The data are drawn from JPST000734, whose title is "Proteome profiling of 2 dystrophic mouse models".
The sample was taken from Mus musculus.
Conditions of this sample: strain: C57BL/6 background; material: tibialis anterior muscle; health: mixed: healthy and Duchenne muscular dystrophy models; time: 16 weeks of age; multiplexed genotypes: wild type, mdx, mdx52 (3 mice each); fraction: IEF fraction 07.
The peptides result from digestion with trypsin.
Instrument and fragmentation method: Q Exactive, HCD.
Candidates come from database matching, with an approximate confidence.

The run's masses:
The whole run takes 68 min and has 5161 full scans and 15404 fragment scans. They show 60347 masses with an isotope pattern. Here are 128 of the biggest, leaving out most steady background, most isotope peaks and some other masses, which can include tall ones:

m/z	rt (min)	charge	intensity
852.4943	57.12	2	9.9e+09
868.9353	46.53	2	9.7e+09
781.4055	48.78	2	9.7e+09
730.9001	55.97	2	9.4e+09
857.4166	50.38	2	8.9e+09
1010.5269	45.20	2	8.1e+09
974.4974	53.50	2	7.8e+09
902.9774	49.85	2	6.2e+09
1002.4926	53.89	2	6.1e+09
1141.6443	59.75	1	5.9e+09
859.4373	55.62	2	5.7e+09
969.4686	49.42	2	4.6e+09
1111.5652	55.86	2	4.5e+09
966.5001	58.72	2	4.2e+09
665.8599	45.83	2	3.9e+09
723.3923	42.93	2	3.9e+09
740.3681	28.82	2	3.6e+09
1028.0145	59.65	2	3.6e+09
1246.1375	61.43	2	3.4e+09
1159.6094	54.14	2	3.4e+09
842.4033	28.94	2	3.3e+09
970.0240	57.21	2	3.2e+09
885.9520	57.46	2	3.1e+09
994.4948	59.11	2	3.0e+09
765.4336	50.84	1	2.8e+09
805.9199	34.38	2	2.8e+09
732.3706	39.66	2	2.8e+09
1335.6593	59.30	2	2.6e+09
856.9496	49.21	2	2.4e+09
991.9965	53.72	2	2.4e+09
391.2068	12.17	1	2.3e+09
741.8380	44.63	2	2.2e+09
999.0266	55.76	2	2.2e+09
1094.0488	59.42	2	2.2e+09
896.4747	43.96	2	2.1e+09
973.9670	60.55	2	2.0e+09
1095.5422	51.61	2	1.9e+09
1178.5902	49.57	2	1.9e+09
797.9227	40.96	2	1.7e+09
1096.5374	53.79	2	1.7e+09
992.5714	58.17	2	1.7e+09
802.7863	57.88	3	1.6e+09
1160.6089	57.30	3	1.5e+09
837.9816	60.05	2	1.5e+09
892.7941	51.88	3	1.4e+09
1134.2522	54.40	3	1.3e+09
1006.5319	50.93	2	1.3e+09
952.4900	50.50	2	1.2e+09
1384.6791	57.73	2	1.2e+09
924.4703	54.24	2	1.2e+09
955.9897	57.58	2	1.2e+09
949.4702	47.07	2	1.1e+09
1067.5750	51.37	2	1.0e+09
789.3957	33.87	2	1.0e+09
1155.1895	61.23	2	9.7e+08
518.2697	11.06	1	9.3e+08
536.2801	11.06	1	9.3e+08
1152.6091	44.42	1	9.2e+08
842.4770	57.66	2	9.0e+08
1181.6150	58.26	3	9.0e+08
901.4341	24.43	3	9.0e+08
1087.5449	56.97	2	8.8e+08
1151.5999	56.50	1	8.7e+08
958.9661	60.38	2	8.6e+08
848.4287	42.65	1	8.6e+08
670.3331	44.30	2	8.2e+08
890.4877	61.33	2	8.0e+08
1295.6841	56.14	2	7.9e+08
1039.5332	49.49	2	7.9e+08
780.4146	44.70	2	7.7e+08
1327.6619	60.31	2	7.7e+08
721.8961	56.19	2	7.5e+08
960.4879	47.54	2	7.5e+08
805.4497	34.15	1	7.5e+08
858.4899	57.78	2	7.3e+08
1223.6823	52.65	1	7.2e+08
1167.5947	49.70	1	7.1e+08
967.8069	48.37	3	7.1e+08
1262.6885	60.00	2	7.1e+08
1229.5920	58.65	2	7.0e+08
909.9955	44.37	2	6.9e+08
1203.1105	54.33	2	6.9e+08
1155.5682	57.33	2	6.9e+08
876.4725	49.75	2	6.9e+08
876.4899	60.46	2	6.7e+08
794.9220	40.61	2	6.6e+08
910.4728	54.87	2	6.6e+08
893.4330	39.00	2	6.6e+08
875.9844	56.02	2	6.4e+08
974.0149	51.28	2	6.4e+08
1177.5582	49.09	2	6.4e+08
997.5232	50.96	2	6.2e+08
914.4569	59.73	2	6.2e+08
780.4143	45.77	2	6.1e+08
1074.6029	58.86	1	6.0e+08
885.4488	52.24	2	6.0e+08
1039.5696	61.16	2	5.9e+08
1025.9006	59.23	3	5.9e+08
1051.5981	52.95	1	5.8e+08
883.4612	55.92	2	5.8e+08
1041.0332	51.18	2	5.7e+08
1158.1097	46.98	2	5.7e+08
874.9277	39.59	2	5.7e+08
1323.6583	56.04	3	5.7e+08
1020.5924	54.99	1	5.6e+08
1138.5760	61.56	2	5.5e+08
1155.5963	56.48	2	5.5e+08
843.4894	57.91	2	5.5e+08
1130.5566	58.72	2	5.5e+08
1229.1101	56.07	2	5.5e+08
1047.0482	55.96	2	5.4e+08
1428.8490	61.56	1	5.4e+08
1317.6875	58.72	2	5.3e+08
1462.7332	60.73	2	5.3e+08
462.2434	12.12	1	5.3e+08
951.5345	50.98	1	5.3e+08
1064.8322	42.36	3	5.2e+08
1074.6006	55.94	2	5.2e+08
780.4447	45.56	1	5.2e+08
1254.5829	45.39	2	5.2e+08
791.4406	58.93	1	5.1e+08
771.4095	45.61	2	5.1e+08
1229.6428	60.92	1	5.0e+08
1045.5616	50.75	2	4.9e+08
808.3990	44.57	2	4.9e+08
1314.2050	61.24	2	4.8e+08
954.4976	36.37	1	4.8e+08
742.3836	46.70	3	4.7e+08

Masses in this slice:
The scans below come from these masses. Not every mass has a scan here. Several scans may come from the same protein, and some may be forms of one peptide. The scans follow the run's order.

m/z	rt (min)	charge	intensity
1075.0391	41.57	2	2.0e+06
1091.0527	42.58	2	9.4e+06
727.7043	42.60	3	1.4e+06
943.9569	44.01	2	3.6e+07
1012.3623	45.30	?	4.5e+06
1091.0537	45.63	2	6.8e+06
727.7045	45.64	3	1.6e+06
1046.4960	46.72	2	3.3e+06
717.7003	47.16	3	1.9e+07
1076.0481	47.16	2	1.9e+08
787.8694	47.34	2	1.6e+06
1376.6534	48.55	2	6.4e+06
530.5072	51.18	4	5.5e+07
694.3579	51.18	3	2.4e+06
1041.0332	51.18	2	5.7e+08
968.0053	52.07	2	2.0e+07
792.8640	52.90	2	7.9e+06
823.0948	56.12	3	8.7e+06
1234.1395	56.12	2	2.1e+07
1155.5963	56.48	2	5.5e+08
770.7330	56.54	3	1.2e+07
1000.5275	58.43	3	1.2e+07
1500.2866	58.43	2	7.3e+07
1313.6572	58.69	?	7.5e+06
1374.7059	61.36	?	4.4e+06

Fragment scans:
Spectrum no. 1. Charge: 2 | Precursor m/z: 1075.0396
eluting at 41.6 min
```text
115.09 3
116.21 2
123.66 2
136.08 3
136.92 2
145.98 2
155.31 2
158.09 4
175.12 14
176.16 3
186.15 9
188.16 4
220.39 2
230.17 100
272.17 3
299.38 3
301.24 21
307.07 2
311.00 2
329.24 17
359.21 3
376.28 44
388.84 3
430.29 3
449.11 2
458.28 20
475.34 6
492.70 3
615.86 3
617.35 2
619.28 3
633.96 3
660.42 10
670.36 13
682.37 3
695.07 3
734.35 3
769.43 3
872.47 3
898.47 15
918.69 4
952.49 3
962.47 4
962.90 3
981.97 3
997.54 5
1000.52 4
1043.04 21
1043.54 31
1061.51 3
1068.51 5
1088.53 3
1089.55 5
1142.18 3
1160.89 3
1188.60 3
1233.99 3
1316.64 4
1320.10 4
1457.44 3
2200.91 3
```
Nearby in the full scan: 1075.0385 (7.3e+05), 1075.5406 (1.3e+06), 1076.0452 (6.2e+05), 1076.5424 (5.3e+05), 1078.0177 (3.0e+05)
Candidate peptides:
1) (+229.16)-VEM(+15.99)EVEVSED(-18.01)DANVK(+229.16) (uncertain, 45%)
2) (+229.16)-VEM(+15.99)EVEVSEDD(-18.01)ANVK(+229.16) (uncertain, 40%)
Fragment matches for the leading candidate: [(230.17, "whole tag"), (301.24, "a1"), (329.24, "b1"), (376.28, "y1"), (430.29, "a2"), (458.28, "b2"), (475.34, "y2"), (660.42, "y4"), (670.36, "b4-CH4SO"), (734.35, "b4"), (769.43, "b5-CH4SO"), (872.47, "y6"), (898.47, "b6-CH4SO"), (962.47, "b6"), (997.54, "b7-CH4SO"), (1043.04, "parent-CH4SO 2+"), (1043.54, "parent-CH4SO 2+ iso1"), (1088.53, "y8"), (1316.64, "y10")]

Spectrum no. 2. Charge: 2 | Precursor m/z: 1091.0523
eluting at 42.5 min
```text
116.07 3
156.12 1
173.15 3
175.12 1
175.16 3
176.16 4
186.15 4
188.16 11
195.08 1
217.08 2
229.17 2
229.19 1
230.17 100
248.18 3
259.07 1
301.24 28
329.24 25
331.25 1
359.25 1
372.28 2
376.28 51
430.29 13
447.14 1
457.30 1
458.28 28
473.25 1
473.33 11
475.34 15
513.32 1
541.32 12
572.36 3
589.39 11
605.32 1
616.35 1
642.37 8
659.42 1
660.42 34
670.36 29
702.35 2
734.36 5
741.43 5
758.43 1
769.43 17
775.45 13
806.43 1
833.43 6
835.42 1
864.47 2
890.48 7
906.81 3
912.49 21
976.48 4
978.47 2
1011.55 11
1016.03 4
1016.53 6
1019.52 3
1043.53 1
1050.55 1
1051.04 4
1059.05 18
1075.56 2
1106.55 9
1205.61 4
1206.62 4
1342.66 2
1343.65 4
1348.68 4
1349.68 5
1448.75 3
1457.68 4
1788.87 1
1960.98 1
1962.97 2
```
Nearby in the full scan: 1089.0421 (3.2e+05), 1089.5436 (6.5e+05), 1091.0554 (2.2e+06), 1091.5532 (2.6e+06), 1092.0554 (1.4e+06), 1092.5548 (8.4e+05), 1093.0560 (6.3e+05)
Candidate peptides:
1) (+229.16)-VEM(+15.99)EVE(+14.02)VSEDDANVK(+229.16) (probable, 90%)
Fragment matches: [(217.08, "internal SE"), (230.17, "whole tag"), (301.24, "a1"), (329.24, "b1"), (359.25, "y1-NH3"), (376.28, "y1"), (430.29, "a2"), (447.14, "internal SEDD"), (458.28, "b2"), (475.34, "y2"), (541.32, "b3-CH4SO"), (572.36, "y3-NH3"), (589.39, "y3"), (605.32, "b3"), (660.42, "y4"), (670.36, "b4-CH4SO"), (734.36, "b4"), (758.43, "y5-NH3"), (769.43, "b5-CH4SO"), (775.45, "y5"), (833.43, "b5"), (890.48, "y6"), (912.49, "b6-CH4SO"), (976.48, "b6"), (1011.55, "b7-CH4SO"), (1019.52, "y7"), (1059.05, "parent-CH4SO 2+"), (1075.56, "b7"), (1106.55, "y8"), (1205.61, "y9"), (1206.62, "y9 iso1"), (1342.66, "b10-CH4SO"), (1348.68, "y10"), (1349.68, "y10 iso1"), (1457.68, "b11-CH4SO"), (1788.87, "y14-CH4SO")]

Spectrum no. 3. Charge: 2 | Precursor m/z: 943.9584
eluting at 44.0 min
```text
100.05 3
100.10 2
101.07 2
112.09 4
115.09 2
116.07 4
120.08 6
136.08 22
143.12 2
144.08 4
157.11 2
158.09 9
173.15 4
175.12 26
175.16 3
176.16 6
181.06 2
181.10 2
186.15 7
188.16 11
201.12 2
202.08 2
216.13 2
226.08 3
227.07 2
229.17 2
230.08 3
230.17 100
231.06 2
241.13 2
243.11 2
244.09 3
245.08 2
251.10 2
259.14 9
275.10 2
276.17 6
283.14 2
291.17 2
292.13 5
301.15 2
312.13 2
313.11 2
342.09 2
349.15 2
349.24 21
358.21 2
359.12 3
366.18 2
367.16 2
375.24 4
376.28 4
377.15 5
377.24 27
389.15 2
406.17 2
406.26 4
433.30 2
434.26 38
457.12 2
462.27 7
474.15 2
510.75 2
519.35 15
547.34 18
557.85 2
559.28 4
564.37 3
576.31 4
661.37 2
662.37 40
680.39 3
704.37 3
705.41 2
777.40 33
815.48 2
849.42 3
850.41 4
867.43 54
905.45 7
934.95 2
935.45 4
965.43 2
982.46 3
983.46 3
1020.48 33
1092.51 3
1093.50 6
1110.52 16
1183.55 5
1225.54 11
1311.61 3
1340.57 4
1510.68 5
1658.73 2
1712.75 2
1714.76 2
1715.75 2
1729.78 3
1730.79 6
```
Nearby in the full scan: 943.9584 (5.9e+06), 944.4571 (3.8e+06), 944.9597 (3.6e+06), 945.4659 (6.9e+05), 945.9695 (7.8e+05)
Candidate peptides:
1) (+229.16)-FGIDDQDYQNSVTR (secure, 99%)
Fragment matches: [(101.07, "imm Q"), (112.09, "imm R-NH3"), (120.08, "imm F"), (136.08, "imm Y"), (157.11, "y1-H2O"), (158.09, "y1-NH3"), (175.12, "y1"), (201.12, "internal VT"), (202.08, "internal NS"), (230.17, "whole tag"), (231.06, "internal DD"), (243.11, "internal QN"), (244.09, "internal DQ"), (259.14, "y2-NH3"), (276.17, "y2"), (283.14, "internal NSV-H2O"), (292.13, "internal YQ"), (301.15, "internal NSV"), (349.24, "a1"), (358.21, "y3-NH3"), (359.12, "internal DDQ"), (375.24, "y3"), (377.24, "b1"), (406.17, "internal YQN"), (406.26, "a2"), (434.26, "b2"), (462.27, "y4"), (474.15, "internal DDQD"), (519.35, "a3"), (547.34, "b3"), (559.28, "y5-NH3"), (576.31, "y5"), (662.37, "b4"), (704.37, "y6"), (777.40, "b5"), (849.42, "y7-H2O"), (850.41, "y7-NH3"), (867.43, "y7"), (905.45, "b6"), (934.95, "parent-H2O 2+"), (935.45, "parent-NH3 2+"), (965.43, "y8-NH3"), (982.46, "y8"), (983.46, "y8 iso1"), (1020.48, "b7"), (1092.51, "y9-H2O"), (1093.50, "y9-NH3"), (1110.52, "y9"), (1183.55, "b8"), (1225.54, "y10"), (1311.61, "b9"), (1340.57, "y11"), (1510.68, "y13")]

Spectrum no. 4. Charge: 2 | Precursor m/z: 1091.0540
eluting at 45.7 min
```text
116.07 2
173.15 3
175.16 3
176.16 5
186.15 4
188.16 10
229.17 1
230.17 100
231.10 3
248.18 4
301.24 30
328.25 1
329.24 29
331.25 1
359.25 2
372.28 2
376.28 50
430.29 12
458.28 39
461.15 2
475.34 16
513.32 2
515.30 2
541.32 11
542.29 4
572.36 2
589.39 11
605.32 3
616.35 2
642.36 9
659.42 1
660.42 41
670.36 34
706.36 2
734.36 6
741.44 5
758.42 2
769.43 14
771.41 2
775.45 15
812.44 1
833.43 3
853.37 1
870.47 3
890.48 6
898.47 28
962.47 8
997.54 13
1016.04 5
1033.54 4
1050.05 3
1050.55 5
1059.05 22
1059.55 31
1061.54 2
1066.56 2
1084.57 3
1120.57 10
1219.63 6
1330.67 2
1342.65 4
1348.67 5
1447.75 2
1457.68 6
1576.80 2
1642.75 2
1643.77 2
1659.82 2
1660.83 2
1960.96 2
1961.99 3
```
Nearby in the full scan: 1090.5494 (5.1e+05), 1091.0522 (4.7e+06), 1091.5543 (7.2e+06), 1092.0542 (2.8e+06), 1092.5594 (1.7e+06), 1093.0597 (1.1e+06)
Same precursor as scan 2, but 3 min later. A modification may sit on another residue here, which would move the fragments between the two sites. Shared peaks include that scan's b5, y1, y2, y3, y4, y5, y6 and y10.
Candidate peptides:
1) (+229.16)-VEM(+15.99)EVEVSE(+14.02)DDANVK(+229.16) (probable, 90%)
Fragment matches: [(230.17, "whole tag"), (231.10, "internal SE(+14.02)"), (301.24, "a1"), (329.24, "b1"), (359.25, "y1-NH3"), (376.28, "y1"), (430.29, "a2"), (458.28, "b2"), (461.15, "internal SE(+14.02)DD"), (475.34, "y2"), (541.32, "b3-CH4SO"), (572.36, "y3-NH3"), (589.39, "y3"), (605.32, "b3"), (660.42, "y4"), (670.36, "b4-CH4SO"), (706.36, "a4"), (734.36, "b4"), (758.42, "y5-NH3"), (769.43, "b5-CH4SO"), (775.45, "y5"), (833.43, "b5"), (890.48, "y6"), (898.47, "b6-CH4SO"), (962.47, "b6"), (997.54, "b7-CH4SO"), (1033.54, "y7"), (1059.05, "parent-CH4SO 2+"), (1059.55, "parent-CH4SO 2+ iso1"), (1061.54, "b7"), (1084.57, "b8-CH4SO"), (1120.57, "y8"), (1219.63, "y9"), (1330.67, "y10-H2O"), (1342.65, "b10-CH4SO"), (1348.67, "y10"), (1447.75, "y11"), (1457.68, "b11-CH4SO"), (1576.80, "y12"), (1659.82, "y13-CH4SO"), (1660.83, "y13-CH4SO iso1")]

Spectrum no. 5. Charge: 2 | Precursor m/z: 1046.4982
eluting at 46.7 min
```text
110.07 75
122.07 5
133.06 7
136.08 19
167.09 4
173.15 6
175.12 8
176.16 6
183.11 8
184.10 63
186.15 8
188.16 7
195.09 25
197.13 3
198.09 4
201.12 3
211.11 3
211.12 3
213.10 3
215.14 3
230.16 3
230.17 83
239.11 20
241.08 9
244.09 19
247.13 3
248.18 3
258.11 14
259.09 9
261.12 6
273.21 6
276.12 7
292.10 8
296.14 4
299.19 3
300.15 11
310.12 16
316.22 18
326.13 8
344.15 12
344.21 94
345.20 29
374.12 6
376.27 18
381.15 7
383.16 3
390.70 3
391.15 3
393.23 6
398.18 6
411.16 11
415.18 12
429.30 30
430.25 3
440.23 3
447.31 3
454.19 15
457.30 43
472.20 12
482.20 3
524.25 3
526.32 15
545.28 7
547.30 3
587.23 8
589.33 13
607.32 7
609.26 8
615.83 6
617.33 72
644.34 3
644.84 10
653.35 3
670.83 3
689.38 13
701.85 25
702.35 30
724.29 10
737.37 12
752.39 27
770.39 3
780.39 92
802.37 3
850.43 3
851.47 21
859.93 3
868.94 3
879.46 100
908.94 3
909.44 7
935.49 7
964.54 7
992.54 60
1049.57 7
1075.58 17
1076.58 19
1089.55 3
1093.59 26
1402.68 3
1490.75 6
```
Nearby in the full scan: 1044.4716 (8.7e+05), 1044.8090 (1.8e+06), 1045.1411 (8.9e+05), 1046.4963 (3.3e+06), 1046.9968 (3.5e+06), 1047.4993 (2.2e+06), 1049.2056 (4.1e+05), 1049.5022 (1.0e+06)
Candidate peptides:
1) (+229.16)-NIC(+57.02)YVITHGDAK(+100.02)DQE (probable, 90%)
Fragment matches: [(110.07, "imm H"), (136.08, "imm Y"), (167.09, "internal HG-CO"), (195.09, "internal HG"), (197.13, "internal IT-H2O"), (211.12, "internal TH-CO"), (215.14, "internal IT"), (230.17, "whole tag"), (239.11, "internal TH"), (244.09, "internal DQ"), (258.11, "y2-H2O"), (259.09, "y2-NH3"), (276.12, "y2"), (296.14, "internal THG"), (300.15, "internal AK(+100.02)"), (310.12, "internal HGD"), (316.22, "a1"), (344.15, "internal K(+100.02)D"), (344.21, "b1"), (374.12, "y3-NH3"), (381.15, "internal HGDA"), (391.15, "y3"), (411.16, "internal THGD"), (415.18, "internal DAK(+100.02)"), (429.30, "a2"), (457.30, "b2"), (472.20, "internal K(+100.02)DQ"), (589.33, "a3"), (615.83, "b8 2+"), (617.33, "b3"), (644.34, "b9 2+"), (701.85, "b10 2+"), (702.35, "b10 2+ iso1"), (737.37, "b11 2+"), (752.39, "a4"), (780.39, "b4"), (851.47, "a5"), (879.46, "b5"), (908.94, "b13 2+"), (964.54, "a6"), (992.54, "b6"), (1075.58, "b7-H2O"), (1076.58, "b7-H2O iso1"), (1093.59, "b7")]

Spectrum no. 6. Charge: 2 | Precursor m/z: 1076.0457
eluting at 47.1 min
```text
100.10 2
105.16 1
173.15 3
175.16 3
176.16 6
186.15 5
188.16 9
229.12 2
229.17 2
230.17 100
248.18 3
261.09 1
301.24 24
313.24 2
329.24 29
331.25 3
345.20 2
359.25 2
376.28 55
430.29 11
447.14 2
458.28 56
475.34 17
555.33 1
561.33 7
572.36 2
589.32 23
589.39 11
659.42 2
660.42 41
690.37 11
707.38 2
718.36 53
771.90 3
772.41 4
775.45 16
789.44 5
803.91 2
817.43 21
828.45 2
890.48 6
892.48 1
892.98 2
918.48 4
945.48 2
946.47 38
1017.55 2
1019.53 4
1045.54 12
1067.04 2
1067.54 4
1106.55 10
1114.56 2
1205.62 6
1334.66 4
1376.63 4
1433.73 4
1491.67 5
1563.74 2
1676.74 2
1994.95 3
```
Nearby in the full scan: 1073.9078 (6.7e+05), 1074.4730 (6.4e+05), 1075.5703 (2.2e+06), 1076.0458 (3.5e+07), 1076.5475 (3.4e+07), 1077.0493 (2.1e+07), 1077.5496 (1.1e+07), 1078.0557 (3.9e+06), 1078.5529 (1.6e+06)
Against scan 2, this peptide measures about 30.01 Da lighter. Shared peaks include scan 2's y2, y3, y4, y5, y6, y7, y8 and y9. Moved by the same mass: scan 2's b6 to 946.47, b7 to 1045.54.
Candidate peptides:
1) (+229.16)-VEMEVEVSEDDANVK(+229.16) (secure, 99%)
Fragment matches: [(229.12, "internal EV"), (230.17, "whole tag"), (261.09, "internal EM"), (301.24, "a1"), (329.24, "b1"), (359.25, "y1-NH3"), (376.28, "y1"), (430.29, "a2"), (447.14, "internal SEDD"), (458.28, "b2"), (475.34, "y2"), (561.33, "a3"), (572.36, "y3-NH3"), (589.32, "b3"), (589.39, "y3"), (660.42, "y4"), (690.37, "a4"), (718.36, "b4"), (775.45, "y5"), (789.44, "a5"), (817.43, "b5"), (890.48, "y6"), (918.48, "a6"), (946.47, "b6"), (1017.55, "a7"), (1019.53, "y7"), (1045.54, "b7"), (1067.04, "parent-H2O 2+"), (1067.54, "parent-NH3 2+"), (1106.55, "y8"), (1114.56, "b8-H2O"), (1205.62, "y9"), (1334.66, "y10"), (1376.63, "b10"), (1433.73, "y11"), (1491.67, "b11"), (1676.74, "b13")]

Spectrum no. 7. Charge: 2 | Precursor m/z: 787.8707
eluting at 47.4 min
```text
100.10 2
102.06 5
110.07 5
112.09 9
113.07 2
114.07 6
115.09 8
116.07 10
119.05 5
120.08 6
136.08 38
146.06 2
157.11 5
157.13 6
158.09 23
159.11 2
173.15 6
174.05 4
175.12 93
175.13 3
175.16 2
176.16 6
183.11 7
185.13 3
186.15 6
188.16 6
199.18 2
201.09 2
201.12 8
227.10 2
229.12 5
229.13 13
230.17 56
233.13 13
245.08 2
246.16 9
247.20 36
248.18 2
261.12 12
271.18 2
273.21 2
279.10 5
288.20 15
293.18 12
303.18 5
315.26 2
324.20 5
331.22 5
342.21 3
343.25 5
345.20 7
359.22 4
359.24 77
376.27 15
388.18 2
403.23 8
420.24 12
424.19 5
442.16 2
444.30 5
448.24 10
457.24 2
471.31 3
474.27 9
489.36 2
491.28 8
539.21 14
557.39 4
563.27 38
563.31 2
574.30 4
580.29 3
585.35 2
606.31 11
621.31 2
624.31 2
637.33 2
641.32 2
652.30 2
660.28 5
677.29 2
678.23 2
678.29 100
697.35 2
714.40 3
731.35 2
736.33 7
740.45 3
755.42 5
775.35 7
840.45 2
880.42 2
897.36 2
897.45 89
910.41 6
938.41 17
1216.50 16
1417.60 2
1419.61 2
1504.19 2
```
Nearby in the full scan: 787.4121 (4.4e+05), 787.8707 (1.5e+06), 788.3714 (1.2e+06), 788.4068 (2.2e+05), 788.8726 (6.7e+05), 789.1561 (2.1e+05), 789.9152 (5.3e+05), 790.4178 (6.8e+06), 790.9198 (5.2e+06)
Candidate peptides:
1) (+229.16)-W(+31.99)DDPYYDIAR (probable, 90%)
Fragment matches: [(112.09, "imm R-NH3"), (136.08, "imm Y"), (157.11, "y1-H2O"), (157.13, "internal IA-CO"), (158.09, "y1-NH3"), (175.12, "y1"), (185.13, "internal IA"), (201.12, "internal DI-CO"), (229.12, "internal DI"), (229.13, "y2-NH3"), (230.17, "whole tag"), (233.13, "internal PY-CO"), (246.16, "y2"), (261.12, "internal PY"), (279.10, "internal YD"), (342.21, "y3-NH3"), (359.24, "y3"), (420.24, "a1"), (424.19, "internal PYY"), (442.16, "internal YYD"), (448.24, "b1"), (457.24, "y4-NH3"), (474.27, "y4"), (539.21, "internal DPYY"), (563.27, "b2"), (637.33, "y5"), (652.30, "internal PYYDI"), (660.28, "b3-H2O"), (678.29, "b3"), (775.35, "b4"), (880.42, "y7-NH3"), (897.45, "y7"), (910.41, "a5"), (938.41, "b5"), (1216.50, "b7")]

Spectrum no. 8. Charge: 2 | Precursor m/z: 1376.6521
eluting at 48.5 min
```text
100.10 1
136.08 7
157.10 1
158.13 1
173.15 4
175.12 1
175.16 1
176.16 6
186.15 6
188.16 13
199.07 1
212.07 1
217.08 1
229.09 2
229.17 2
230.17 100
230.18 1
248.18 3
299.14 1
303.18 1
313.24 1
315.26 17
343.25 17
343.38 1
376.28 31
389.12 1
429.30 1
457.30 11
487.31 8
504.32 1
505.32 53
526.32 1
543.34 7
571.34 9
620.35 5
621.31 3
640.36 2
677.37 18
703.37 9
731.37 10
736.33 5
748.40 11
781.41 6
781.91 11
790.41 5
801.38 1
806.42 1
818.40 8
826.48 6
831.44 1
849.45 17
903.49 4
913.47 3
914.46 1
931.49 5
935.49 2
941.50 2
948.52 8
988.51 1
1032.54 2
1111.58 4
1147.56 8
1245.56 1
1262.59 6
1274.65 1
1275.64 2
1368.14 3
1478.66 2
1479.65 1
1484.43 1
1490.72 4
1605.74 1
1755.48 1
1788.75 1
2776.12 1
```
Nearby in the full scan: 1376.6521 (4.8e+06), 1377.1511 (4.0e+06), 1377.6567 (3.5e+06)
Candidate peptides:
1) (+229.16)-INNC(+57.02)SLTDDSEYYVTAGDEK(+229.16) (secure, 99%)
Fragment matches: [(136.08, "imm Y"), (199.07, "internal TD-H2O"), (217.08, "internal TD"), (229.09, "internal NN"), (230.17, "whole tag"), (315.26, "a1"), (343.25, "b1"), (376.28, "y1"), (389.12, "internal NNC(+57.02)"), (429.30, "a2"), (457.30, "b2"), (487.31, "y2-H2O"), (505.32, "y2"), (543.34, "a3"), (571.34, "b3"), (620.35, "y3"), (677.37, "y4"), (703.37, "a4"), (731.37, "b4"), (748.40, "y5"), (790.41, "a5"), (818.40, "b5"), (831.44, "y6-H2O"), (849.45, "y6"), (903.49, "a6"), (913.47, "b6-H2O"), (914.46, "b6-NH3"), (931.49, "b6"), (948.52, "y7"), (1032.54, "b7"), (1111.58, "y8"), (1147.56, "b8"), (1245.56, "b9-NH3"), (1262.59, "b9"), (1274.65, "y9"), (1368.14, "parent-NH3 2+"), (1478.66, "b11"), (1490.72, "y11"), (1605.74, "y12")]

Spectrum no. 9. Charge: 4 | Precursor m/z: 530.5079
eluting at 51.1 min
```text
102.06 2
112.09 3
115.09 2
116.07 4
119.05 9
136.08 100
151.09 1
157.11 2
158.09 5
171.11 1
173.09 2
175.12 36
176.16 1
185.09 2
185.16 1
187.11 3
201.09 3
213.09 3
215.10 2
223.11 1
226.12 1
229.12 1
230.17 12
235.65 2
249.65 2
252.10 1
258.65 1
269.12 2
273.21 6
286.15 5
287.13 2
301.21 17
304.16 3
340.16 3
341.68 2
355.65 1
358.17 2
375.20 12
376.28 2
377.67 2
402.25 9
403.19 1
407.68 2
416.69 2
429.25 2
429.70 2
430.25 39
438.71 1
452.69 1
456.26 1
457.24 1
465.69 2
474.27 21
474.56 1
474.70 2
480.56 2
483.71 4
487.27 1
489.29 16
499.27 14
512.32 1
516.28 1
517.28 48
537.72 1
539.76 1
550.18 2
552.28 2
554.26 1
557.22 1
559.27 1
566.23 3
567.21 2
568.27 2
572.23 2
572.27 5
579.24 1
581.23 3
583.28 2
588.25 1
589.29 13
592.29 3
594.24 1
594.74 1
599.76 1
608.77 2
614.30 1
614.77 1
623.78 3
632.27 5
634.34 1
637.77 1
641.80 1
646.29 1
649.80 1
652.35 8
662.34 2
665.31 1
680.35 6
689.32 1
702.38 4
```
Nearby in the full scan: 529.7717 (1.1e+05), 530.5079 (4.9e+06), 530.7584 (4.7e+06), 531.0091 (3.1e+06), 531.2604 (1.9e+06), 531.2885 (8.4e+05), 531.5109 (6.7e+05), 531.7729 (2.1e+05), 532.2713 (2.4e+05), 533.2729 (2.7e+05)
Candidate peptides: unknown

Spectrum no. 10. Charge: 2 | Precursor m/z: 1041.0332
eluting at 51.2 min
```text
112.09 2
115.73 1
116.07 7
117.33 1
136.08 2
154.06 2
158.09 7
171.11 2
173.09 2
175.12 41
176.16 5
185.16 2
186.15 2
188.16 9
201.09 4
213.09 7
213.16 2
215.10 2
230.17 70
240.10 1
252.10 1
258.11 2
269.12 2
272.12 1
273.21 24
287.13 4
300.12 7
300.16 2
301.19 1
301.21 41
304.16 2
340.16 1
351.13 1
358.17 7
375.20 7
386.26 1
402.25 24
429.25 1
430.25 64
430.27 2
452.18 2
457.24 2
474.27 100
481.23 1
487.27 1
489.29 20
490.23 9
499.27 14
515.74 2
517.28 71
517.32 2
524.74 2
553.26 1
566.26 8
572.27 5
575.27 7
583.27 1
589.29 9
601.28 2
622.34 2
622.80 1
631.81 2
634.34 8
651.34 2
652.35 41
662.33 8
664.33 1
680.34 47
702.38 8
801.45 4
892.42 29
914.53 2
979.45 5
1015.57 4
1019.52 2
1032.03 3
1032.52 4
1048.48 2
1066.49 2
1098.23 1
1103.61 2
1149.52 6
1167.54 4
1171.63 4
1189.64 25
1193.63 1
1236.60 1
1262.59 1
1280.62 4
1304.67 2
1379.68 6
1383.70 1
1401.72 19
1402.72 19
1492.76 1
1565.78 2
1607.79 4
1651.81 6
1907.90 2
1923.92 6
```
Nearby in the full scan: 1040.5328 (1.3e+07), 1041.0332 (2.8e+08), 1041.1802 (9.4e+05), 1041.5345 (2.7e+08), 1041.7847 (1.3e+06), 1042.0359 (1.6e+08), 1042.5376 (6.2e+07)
Candidate peptides:
1) (+229.16)-AESYPDSSTLVIDVAER (secure, 99%)
Fragment matches: [(112.09, "imm R-NH3"), (136.08, "imm Y"), (158.09, "y1-NH3"), (171.11, "internal VA"), (173.09, "internal AE-CO"), (175.12, "y1"), (185.16, "internal LV-CO"), (201.09, "internal AE"), (213.09, "internal PD"), (213.16, "internal LV"), (215.10, "internal DV"), (230.17, "whole tag"), (273.21, "a1"), (287.13, "y2-NH3"), (300.12, "internal PDS"), (300.16, "internal VAE"), (301.21, "b1"), (304.16, "y2"), (358.17, "y3-NH3"), (375.20, "y3"), (402.25, "a2"), (430.25, "b2"), (457.24, "y4-NH3"), (474.27, "y4"), (489.29, "a3"), (499.27, "b3-H2O"), (517.28, "b3"), (572.27, "y5-NH3"), (589.29, "y5"), (601.28, "internal PDSSTL"), (652.35, "a4"), (662.33, "b4-H2O"), (680.34, "b4"), (702.38, "y6"), (801.45, "y7"), (892.42, "b6"), (914.53, "y8"), (979.45, "b7"), (1015.57, "y9"), (1032.03, "parent-H2O 2+"), (1032.52, "parent-NH3 2+"), (1048.48, "b8-H2O"), (1066.49, "b8"), (1149.52, "b9-H2O"), (1167.54, "b9"), (1171.63, "y11-H2O"), (1189.64, "y11"), (1280.62, "b10"), (1304.67, "y12"), (1379.68, "b11"), (1383.70, "y13-H2O"), (1401.72, "y13"), (1402.72, "y13 iso1"), (1492.76, "b12"), (1607.79, "b13"), (1651.81, "y15")]

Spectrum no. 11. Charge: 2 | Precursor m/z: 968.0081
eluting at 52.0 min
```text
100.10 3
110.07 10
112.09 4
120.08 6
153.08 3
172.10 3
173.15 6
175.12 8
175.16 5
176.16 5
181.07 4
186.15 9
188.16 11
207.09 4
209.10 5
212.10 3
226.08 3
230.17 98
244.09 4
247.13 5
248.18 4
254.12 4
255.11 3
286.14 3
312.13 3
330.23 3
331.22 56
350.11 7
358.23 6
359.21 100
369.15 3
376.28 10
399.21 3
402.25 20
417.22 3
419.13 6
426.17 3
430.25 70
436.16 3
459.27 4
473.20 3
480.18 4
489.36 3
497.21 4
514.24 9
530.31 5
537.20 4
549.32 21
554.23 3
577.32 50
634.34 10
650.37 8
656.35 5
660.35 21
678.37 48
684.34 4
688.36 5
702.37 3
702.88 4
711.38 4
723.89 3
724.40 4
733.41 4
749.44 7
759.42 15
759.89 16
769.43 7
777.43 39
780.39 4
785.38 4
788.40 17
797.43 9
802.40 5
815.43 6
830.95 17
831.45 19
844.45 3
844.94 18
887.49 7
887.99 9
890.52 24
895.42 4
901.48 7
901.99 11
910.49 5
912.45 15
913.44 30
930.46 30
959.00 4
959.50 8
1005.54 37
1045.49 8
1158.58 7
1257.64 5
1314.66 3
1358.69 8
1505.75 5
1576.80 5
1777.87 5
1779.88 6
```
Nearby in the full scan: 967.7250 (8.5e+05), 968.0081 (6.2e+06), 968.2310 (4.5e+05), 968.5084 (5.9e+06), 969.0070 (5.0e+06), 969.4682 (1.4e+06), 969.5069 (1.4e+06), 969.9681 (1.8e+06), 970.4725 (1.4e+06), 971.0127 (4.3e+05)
Candidate peptides:
1) (+229.16)-EAFTVIDQNRDGIID (secure, 99%)
Fragment matches: [(112.09, "imm R-NH3"), (120.08, "imm F"), (230.17, "whole tag"), (244.09, "internal DQ"), (247.13, "y2"), (286.14, "internal DGI"), (331.22, "a1"), (359.21, "b1"), (399.21, "internal QNR"), (402.25, "a2"), (430.25, "b2"), (514.24, "internal DQNR"), (549.32, "a3"), (577.32, "b3"), (650.37, "a4"), (660.35, "b4-H2O"), (678.37, "b4"), (688.36, "y6"), (702.37, "b10 2+"), (702.88, "b10 2+ iso1"), (749.44, "a5"), (759.42, "b5-H2O"), (759.89, "b11 2+"), (777.43, "b5"), (780.39, "y14-NH3 2+"), (785.38, "y7-NH3"), (788.40, "b12 2+"), (802.40, "y7"), (844.94, "b13 2+"), (890.52, "b6"), (901.48, "b14 2+"), (901.99, "b14 2+ iso1"), (912.45, "y8-H2O"), (913.44, "y8-NH3"), (930.46, "y8"), (959.00, "parent-H2O 2+"), (959.50, "parent-NH3 2+"), (1005.54, "b7"), (1045.49, "y9"), (1158.58, "y10"), (1257.64, "y11"), (1358.69, "y12"), (1505.75, "y13"), (1576.80, "y14")]

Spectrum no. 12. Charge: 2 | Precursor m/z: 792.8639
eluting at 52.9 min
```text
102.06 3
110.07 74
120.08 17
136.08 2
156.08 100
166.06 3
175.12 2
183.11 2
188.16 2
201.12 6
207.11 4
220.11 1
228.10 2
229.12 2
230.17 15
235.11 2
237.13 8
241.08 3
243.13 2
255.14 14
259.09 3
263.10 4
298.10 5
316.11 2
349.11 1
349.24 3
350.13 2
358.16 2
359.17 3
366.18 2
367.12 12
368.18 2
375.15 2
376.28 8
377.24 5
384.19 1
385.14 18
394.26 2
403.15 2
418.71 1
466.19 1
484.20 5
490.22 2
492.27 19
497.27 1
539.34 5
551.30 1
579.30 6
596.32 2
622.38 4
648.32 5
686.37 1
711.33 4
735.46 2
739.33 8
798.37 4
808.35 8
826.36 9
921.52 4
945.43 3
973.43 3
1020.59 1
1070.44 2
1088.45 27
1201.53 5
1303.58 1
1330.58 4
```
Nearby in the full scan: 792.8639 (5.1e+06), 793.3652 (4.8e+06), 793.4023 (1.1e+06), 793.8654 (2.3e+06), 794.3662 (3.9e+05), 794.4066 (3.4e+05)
Candidate peptides:
1) (+229.16)-FDSC(+57.02)SFDLEVH (secure, 99%)
Fragment matches: [(102.06, "imm E"), (110.07, "imm H"), (120.08, "imm F"), (156.08, "y1"), (201.12, "internal DL-CO"), (207.11, "internal SF-CO"), (229.12, "internal DL"), (230.17, "whole tag"), (235.11, "internal SF"), (237.13, "y2-H2O"), (243.13, "internal LE"), (255.14, "y2"), (263.10, "internal FD"), (349.24, "a1"), (350.13, "internal SFD"), (358.16, "internal DLE"), (366.18, "y3-H2O"), (377.24, "b1"), (384.19, "y3"), (492.27, "b2"), (497.27, "y4"), (551.30, "a3"), (579.30, "b3"), (711.33, "a4"), (739.33, "b4"), (798.37, "a5"), (808.35, "b5-H2O"), (826.36, "b5"), (945.43, "a6"), (973.43, "b6"), (1070.44, "b7-H2O"), (1088.45, "b7"), (1201.53, "b8"), (1330.58, "b9")]

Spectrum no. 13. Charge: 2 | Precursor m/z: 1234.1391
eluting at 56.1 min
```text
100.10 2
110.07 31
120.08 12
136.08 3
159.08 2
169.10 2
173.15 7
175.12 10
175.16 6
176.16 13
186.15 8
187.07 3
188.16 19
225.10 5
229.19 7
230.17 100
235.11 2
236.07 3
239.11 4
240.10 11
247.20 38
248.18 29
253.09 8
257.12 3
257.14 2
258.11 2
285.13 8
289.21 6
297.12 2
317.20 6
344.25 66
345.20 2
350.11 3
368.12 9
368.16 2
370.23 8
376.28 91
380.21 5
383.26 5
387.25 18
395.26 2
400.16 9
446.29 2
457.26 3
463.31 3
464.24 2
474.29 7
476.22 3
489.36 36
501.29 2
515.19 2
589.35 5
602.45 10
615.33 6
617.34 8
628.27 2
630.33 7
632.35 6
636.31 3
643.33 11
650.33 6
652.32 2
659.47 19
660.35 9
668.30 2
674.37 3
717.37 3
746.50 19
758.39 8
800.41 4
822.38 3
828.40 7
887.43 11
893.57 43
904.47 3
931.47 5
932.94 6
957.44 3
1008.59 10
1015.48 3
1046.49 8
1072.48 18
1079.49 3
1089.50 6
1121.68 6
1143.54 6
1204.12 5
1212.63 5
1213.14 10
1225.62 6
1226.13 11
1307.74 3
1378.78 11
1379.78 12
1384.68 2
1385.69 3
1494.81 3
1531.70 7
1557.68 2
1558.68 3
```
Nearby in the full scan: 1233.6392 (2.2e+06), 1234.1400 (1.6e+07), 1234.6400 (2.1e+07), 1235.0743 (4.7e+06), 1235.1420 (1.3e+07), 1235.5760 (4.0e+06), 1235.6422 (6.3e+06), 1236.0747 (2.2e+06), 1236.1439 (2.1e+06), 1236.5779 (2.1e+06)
Candidate peptides:
1) (+229.16)-R(+0.98)SGEGQEDAGELDFSGLLK(+229.16) (probable, 90%)
Fragment matches: [(120.08, "imm F"), (230.17, "whole tag"), (240.10, "internal AGE-H2O"), (258.11, "internal AGE"), (376.28, "y1"), (387.25, "b1"), (446.29, "a2"), (457.26, "b2-NH3"), (474.29, "b2"), (489.36, "y2"), (602.45, "y3"), (632.35, "a4"), (643.33, "b4-NH3"), (659.47, "y4"), (660.35, "b4"), (717.37, "b5"), (746.50, "y5"), (828.40, "b6-NH3"), (893.57, "y6"), (904.47, "y15 2+"), (957.44, "b7-NH3"), (1008.59, "y7"), (1072.48, "b8-NH3"), (1089.50, "b8"), (1121.68, "y8"), (1225.62, "parent-NH3 2+"), (1226.13, "parent-NH3 2+ iso1"), (1307.74, "y10"), (1378.78, "y11"), (1379.78, "y11 iso1"), (1557.68, "b13-NH3"), (1558.68, "b13-NH3 iso1")]

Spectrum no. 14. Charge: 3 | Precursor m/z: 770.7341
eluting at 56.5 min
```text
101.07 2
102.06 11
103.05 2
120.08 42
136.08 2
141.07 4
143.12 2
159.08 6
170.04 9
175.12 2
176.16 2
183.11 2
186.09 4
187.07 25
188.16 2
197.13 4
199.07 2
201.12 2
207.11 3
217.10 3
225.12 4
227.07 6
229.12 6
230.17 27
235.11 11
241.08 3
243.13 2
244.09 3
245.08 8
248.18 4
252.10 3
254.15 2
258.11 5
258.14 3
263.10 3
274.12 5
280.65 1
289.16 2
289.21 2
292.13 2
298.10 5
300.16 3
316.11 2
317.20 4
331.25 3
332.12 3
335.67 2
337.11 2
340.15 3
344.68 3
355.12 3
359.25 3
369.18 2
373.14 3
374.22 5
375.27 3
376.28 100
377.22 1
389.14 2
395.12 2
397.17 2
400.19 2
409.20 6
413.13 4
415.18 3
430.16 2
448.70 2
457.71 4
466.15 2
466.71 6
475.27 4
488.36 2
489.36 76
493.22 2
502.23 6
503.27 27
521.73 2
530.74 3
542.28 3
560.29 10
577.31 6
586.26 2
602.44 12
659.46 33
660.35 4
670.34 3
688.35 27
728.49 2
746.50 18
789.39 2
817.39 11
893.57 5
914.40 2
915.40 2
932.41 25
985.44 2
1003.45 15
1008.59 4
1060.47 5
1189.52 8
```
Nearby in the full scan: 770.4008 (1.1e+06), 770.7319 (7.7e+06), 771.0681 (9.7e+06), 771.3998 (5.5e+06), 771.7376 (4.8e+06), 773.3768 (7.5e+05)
Relative to scan 13, the neutral mass is about 157.08 Da lighter. The peaks in common include that scan's y1, y2, y3, y4, y5, y6 and y7. Shifted by that mass: that scan's b2 to 317.20 (b1 here), b4 to 503.27 (b3 here), b5 to 560.29 (b4 here), b8 to 932.41 (b7 here).
Candidate peptides:
1) (+229.16)-SGEGQEDAGELDFSGLLK(+229.16) (secure, 99%)
Fragment matches: [(101.07, "imm Q"), (102.06, "imm E"), (120.08, "imm F"), (159.08, "internal GE-CO"), (186.09, "internal GQ"), (187.07, "internal GE"), (201.12, "internal LD-CO"), (207.11, "internal FS-CO"), (217.10, "internal FS-H2O"), (225.12, "internal EL-H2O"), (227.07, "internal ED-H2O"), (229.12, "internal LD"), (230.17, "whole tag"), (235.11, "internal FS"), (243.13, "internal EL"), (244.09, "internal GEG"), (245.08, "internal ED"), (258.11, "internal QE"), (258.14, "internal SGL"), (263.10, "internal DF"), (274.12, "internal FSG-H2O"), (289.21, "a1"), (292.13, "internal FSG"), (298.10, "internal EDA-H2O"), (300.16, "internal GEL"), (316.11, "internal EDA"), (317.20, "b1"), (355.12, "internal QED-H2O"), (359.25, "y1-NH3"), (373.14, "internal QED"), (374.22, "b2"), (376.28, "y1"), (415.18, "internal GELD"), (430.16, "internal GQED"), (475.27, "a3"), (489.36, "y2"), (503.27, "b3"), (542.28, "b4-H2O"), (560.29, "b4"), (602.44, "y3"), (659.46, "y4"), (660.35, "a5"), (670.34, "b5-H2O"), (688.35, "b5"), (728.49, "y5-H2O"), (746.50, "y5"), (789.39, "a6"), (817.39, "b6"), (893.57, "y6"), (914.40, "b7-H2O"), (915.40, "b7-H2O iso1"), (932.41, "b7"), (985.44, "b8-H2O"), (1003.45, "b8"), (1008.59, "y7"), (1060.47, "b9"), (1189.52, "b10")]

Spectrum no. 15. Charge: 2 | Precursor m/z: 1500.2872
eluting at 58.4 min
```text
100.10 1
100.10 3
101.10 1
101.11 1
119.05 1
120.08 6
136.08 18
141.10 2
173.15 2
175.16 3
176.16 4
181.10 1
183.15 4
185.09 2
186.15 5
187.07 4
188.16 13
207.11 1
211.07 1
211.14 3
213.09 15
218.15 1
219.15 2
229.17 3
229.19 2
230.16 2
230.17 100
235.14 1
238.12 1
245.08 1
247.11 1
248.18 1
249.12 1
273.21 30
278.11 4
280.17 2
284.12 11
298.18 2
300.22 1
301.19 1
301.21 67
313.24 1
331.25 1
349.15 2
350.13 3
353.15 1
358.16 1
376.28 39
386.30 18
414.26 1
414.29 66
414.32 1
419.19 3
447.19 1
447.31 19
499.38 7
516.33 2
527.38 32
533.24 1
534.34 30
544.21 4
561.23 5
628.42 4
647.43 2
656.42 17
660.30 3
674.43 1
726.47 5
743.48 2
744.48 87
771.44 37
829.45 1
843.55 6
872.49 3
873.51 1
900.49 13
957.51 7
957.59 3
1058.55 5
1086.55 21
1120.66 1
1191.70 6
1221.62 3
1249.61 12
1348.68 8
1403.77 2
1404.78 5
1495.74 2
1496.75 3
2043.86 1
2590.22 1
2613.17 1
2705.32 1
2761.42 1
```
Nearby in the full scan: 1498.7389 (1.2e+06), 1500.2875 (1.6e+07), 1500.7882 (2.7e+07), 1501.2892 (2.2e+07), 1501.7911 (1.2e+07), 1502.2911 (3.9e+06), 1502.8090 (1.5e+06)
Candidate peptides:
1) (+229.16)-ALIEDEGEYVFTPDAYNVPLSAK(+229.16) (secure, 99%)
Fragment matches: [(120.08, "imm F"), (136.08, "imm Y"), (183.15, "internal PL-CO"), (185.09, "internal PD-CO"), (187.07, "internal EG"), (211.14, "internal PL"), (213.09, "internal PD"), (230.17, "whole tag"), (245.08, "internal ED"), (249.12, "internal FT"), (273.21, "a1"), (278.11, "internal YN"), (280.17, "internal PLS-H2O"), (284.12, "internal PDA"), (298.18, "internal PLS"), (301.21, "b1"), (349.15, "internal AYN"), (350.13, "internal GEY"), (358.16, "internal IED"), (376.28, "y1"), (386.30, "a2"), (414.29, "b2"), (447.19, "internal PDAY"), (447.31, "y2"), (499.38, "a3"), (516.33, "y3-H2O"), (527.38, "b3"), (534.34, "y3"), (561.23, "internal PDAYN"), (628.42, "a4"), (647.43, "y4"), (656.42, "b4"), (660.30, "internal PDAYNV"), (726.47, "y5-H2O"), (744.48, "y5"), (771.44, "b5"), (843.55, "y6"), (872.49, "a6"), (900.49, "b6"), (957.51, "b7"), (957.59, "y7"), (1058.55, "a8"), (1086.55, "b8"), (1120.66, "y8"), (1191.70, "y9"), (1221.62, "a9"), (1249.61, "b9"), (1348.68, "b10"), (1403.77, "y11"), (1495.74, "b11"), (1496.75, "b11 iso1")]

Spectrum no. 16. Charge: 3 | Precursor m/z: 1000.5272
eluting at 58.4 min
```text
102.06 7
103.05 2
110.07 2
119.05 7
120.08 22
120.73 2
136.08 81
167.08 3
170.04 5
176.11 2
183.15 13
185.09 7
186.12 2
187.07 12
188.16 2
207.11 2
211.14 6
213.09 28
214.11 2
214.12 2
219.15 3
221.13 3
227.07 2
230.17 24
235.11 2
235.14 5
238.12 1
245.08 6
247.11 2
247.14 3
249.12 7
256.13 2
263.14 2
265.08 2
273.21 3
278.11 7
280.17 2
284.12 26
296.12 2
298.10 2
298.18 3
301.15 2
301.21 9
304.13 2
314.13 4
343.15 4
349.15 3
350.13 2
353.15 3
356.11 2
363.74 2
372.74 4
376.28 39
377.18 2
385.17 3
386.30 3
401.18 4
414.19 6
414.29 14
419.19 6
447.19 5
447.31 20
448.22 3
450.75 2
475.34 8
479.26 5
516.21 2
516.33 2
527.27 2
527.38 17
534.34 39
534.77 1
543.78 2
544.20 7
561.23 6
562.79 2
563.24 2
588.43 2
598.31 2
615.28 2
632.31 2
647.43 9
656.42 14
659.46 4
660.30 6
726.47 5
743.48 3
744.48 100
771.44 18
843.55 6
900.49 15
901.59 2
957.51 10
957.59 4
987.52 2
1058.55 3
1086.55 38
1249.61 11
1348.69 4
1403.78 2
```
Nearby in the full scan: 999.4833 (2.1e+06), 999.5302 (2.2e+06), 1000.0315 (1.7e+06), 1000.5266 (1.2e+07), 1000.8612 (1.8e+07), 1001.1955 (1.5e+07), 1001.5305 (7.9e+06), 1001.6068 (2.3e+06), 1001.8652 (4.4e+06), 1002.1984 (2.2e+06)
Same neutral mass as scan 15, in a different charge state and at about the same time. Shared peaks include that scan's y1, y2, y3, y4, y5, y6, y7 and y11.
Candidate peptides:
1) (+229.16)-ALIEDEGEYVFTPDAYNVPLSAK(+229.16) (secure, 99%)
Fragment matches: [(102.06, "imm E"), (120.08, "imm F"), (136.08, "imm Y"), (183.15, "internal PL-CO"), (185.09, "internal PD-CO"), (186.12, "internal NV-CO"), (187.07, "internal EG"), (207.11, "internal AY-CO"), (211.14, "internal PL"), (213.09, "internal PD"), (214.12, "internal NV"), (219.15, "internal VF-CO"), (221.13, "internal FT-CO"), (227.07, "internal ED-H2O"), (230.17, "whole tag"), (235.11, "internal AY"), (235.14, "internal YV-CO"), (245.08, "internal ED"), (247.14, "internal VF"), (249.12, "internal FT"), (263.14, "internal YV"), (273.21, "a1"), (278.11, "internal YN"), (280.17, "internal PLS-H2O"), (284.12, "internal PDA"), (296.12, "internal TPD-H2O"), (298.18, "internal PLS"), (301.21, "b1"), (314.13, "internal TPD"), (349.15, "internal AYN"), (350.13, "internal GEY"), (363.74, "y5-H2O 2+"), (372.74, "y5 2+"), (376.28, "y1"), (377.18, "internal YNV"), (385.17, "internal TPDA"), (386.30, "a2"), (414.29, "b2"), (447.19, "internal PDAY"), (447.31, "y2"), (448.22, "internal AYNV"), (516.33, "y3-H2O"), (527.38, "b3"), (534.34, "y3"), (561.23, "internal PDAYN"), (647.43, "y4"), (656.42, "b4"), (660.30, "internal PDAYNV"), (726.47, "y5-H2O"), (744.48, "y5"), (771.44, "b5"), (843.55, "y6"), (900.49, "b6"), (957.51, "b7"), (957.59, "y7"), (1058.55, "a8"), (1086.55, "b8"), (1249.61, "b9"), (1348.69, "b10"), (1403.78, "y11")]

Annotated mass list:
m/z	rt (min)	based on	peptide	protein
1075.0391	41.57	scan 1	(+229.16)-VEM(+15.99)EVEVSED(-18.01)DANVK(+229.16) (site uncertain)	Mybpc1
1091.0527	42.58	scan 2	(+229.16)-VEM(+15.99)EVE(+14.02)VSEDDANVK(+229.16)	Mybpc1
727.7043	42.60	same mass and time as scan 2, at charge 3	(+229.16)-VEM(+15.99)EVE(+14.02)VSEDDANVK(+229.16)	Mybpc1
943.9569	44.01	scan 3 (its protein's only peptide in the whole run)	(+229.16)-FGIDDQDYQNSVTR	Pip4k2b (rests on one peptide)
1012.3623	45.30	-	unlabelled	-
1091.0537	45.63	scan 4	(+229.16)-VEM(+15.99)EVEVSE(+14.02)DDANVK(+229.16)	Mybpc1
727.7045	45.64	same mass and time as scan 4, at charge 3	(+229.16)-VEM(+15.99)EVEVSE(+14.02)DDANVK(+229.16)	Mybpc1
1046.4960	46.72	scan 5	(+229.16)-NIC(+57.02)YVITHGDAK(+100.02)DQE	Myl11
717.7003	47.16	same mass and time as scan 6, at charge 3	(+229.16)-VEMEVEVSEDDANVK(+229.16)	Mybpc1
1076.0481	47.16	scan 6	(+229.16)-VEMEVEVSEDDANVK(+229.16)	Mybpc1
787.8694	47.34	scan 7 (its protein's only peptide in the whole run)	(+229.16)-W(+31.99)DDPYYDIAR	Arhgap1 (rests on one peptide)
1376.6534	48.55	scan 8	(+229.16)-INNC(+57.02)SLTDDSEYYVTAGDEK(+229.16)	Mybpc1
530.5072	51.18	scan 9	unlabelled	-
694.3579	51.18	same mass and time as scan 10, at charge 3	(+229.16)-AESYPDSSTLVIDVAER	Mybpc1
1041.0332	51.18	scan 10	(+229.16)-AESYPDSSTLVIDVAER	Mybpc1
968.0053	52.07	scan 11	(+229.16)-EAFTVIDQNRDGIID	Myl11
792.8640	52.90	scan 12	(+229.16)-FDSC(+57.02)SFDLEVH	Mybpc1
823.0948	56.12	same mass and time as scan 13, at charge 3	(+229.16)-R(+0.98)SGEGQEDAGELDFSGLLK(+229.16)	Mybpc1
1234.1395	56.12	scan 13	(+229.16)-R(+0.98)SGEGQEDAGELDFSGLLK(+229.16)	Mybpc1
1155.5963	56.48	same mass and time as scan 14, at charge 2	(+229.16)-SGEGQEDAGELDFSGLLK(+229.16)	Mybpc1
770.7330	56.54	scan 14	(+229.16)-SGEGQEDAGELDFSGLLK(+229.16)	Mybpc1
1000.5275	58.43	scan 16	(+229.16)-ALIEDEGEYVFTPDAYNVPLSAK(+229.16)	Mybpc1
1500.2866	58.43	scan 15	(+229.16)-ALIEDEGEYVFTPDAYNVPLSAK(+229.16)	Mybpc1
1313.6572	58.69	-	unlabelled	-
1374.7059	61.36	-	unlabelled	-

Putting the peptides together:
- Scans 1, 2, 4, 6, 8, 10, 12, 13, 14, 15 and 16: 7 peptides of Myosin-binding protein C, slow-type (Mybpc1, A0A571BEN1). These scans cover residues 137-147, 164-182, 298-317, 346-360, 480-502 and 562-578 of its 1139 residues.
- Scans 5 and 11: 2 peptides of Myosin regulatory light chain 11 (Myl11, P97457). These scans cover residues 32-46 and 155-169 of its 169 residues.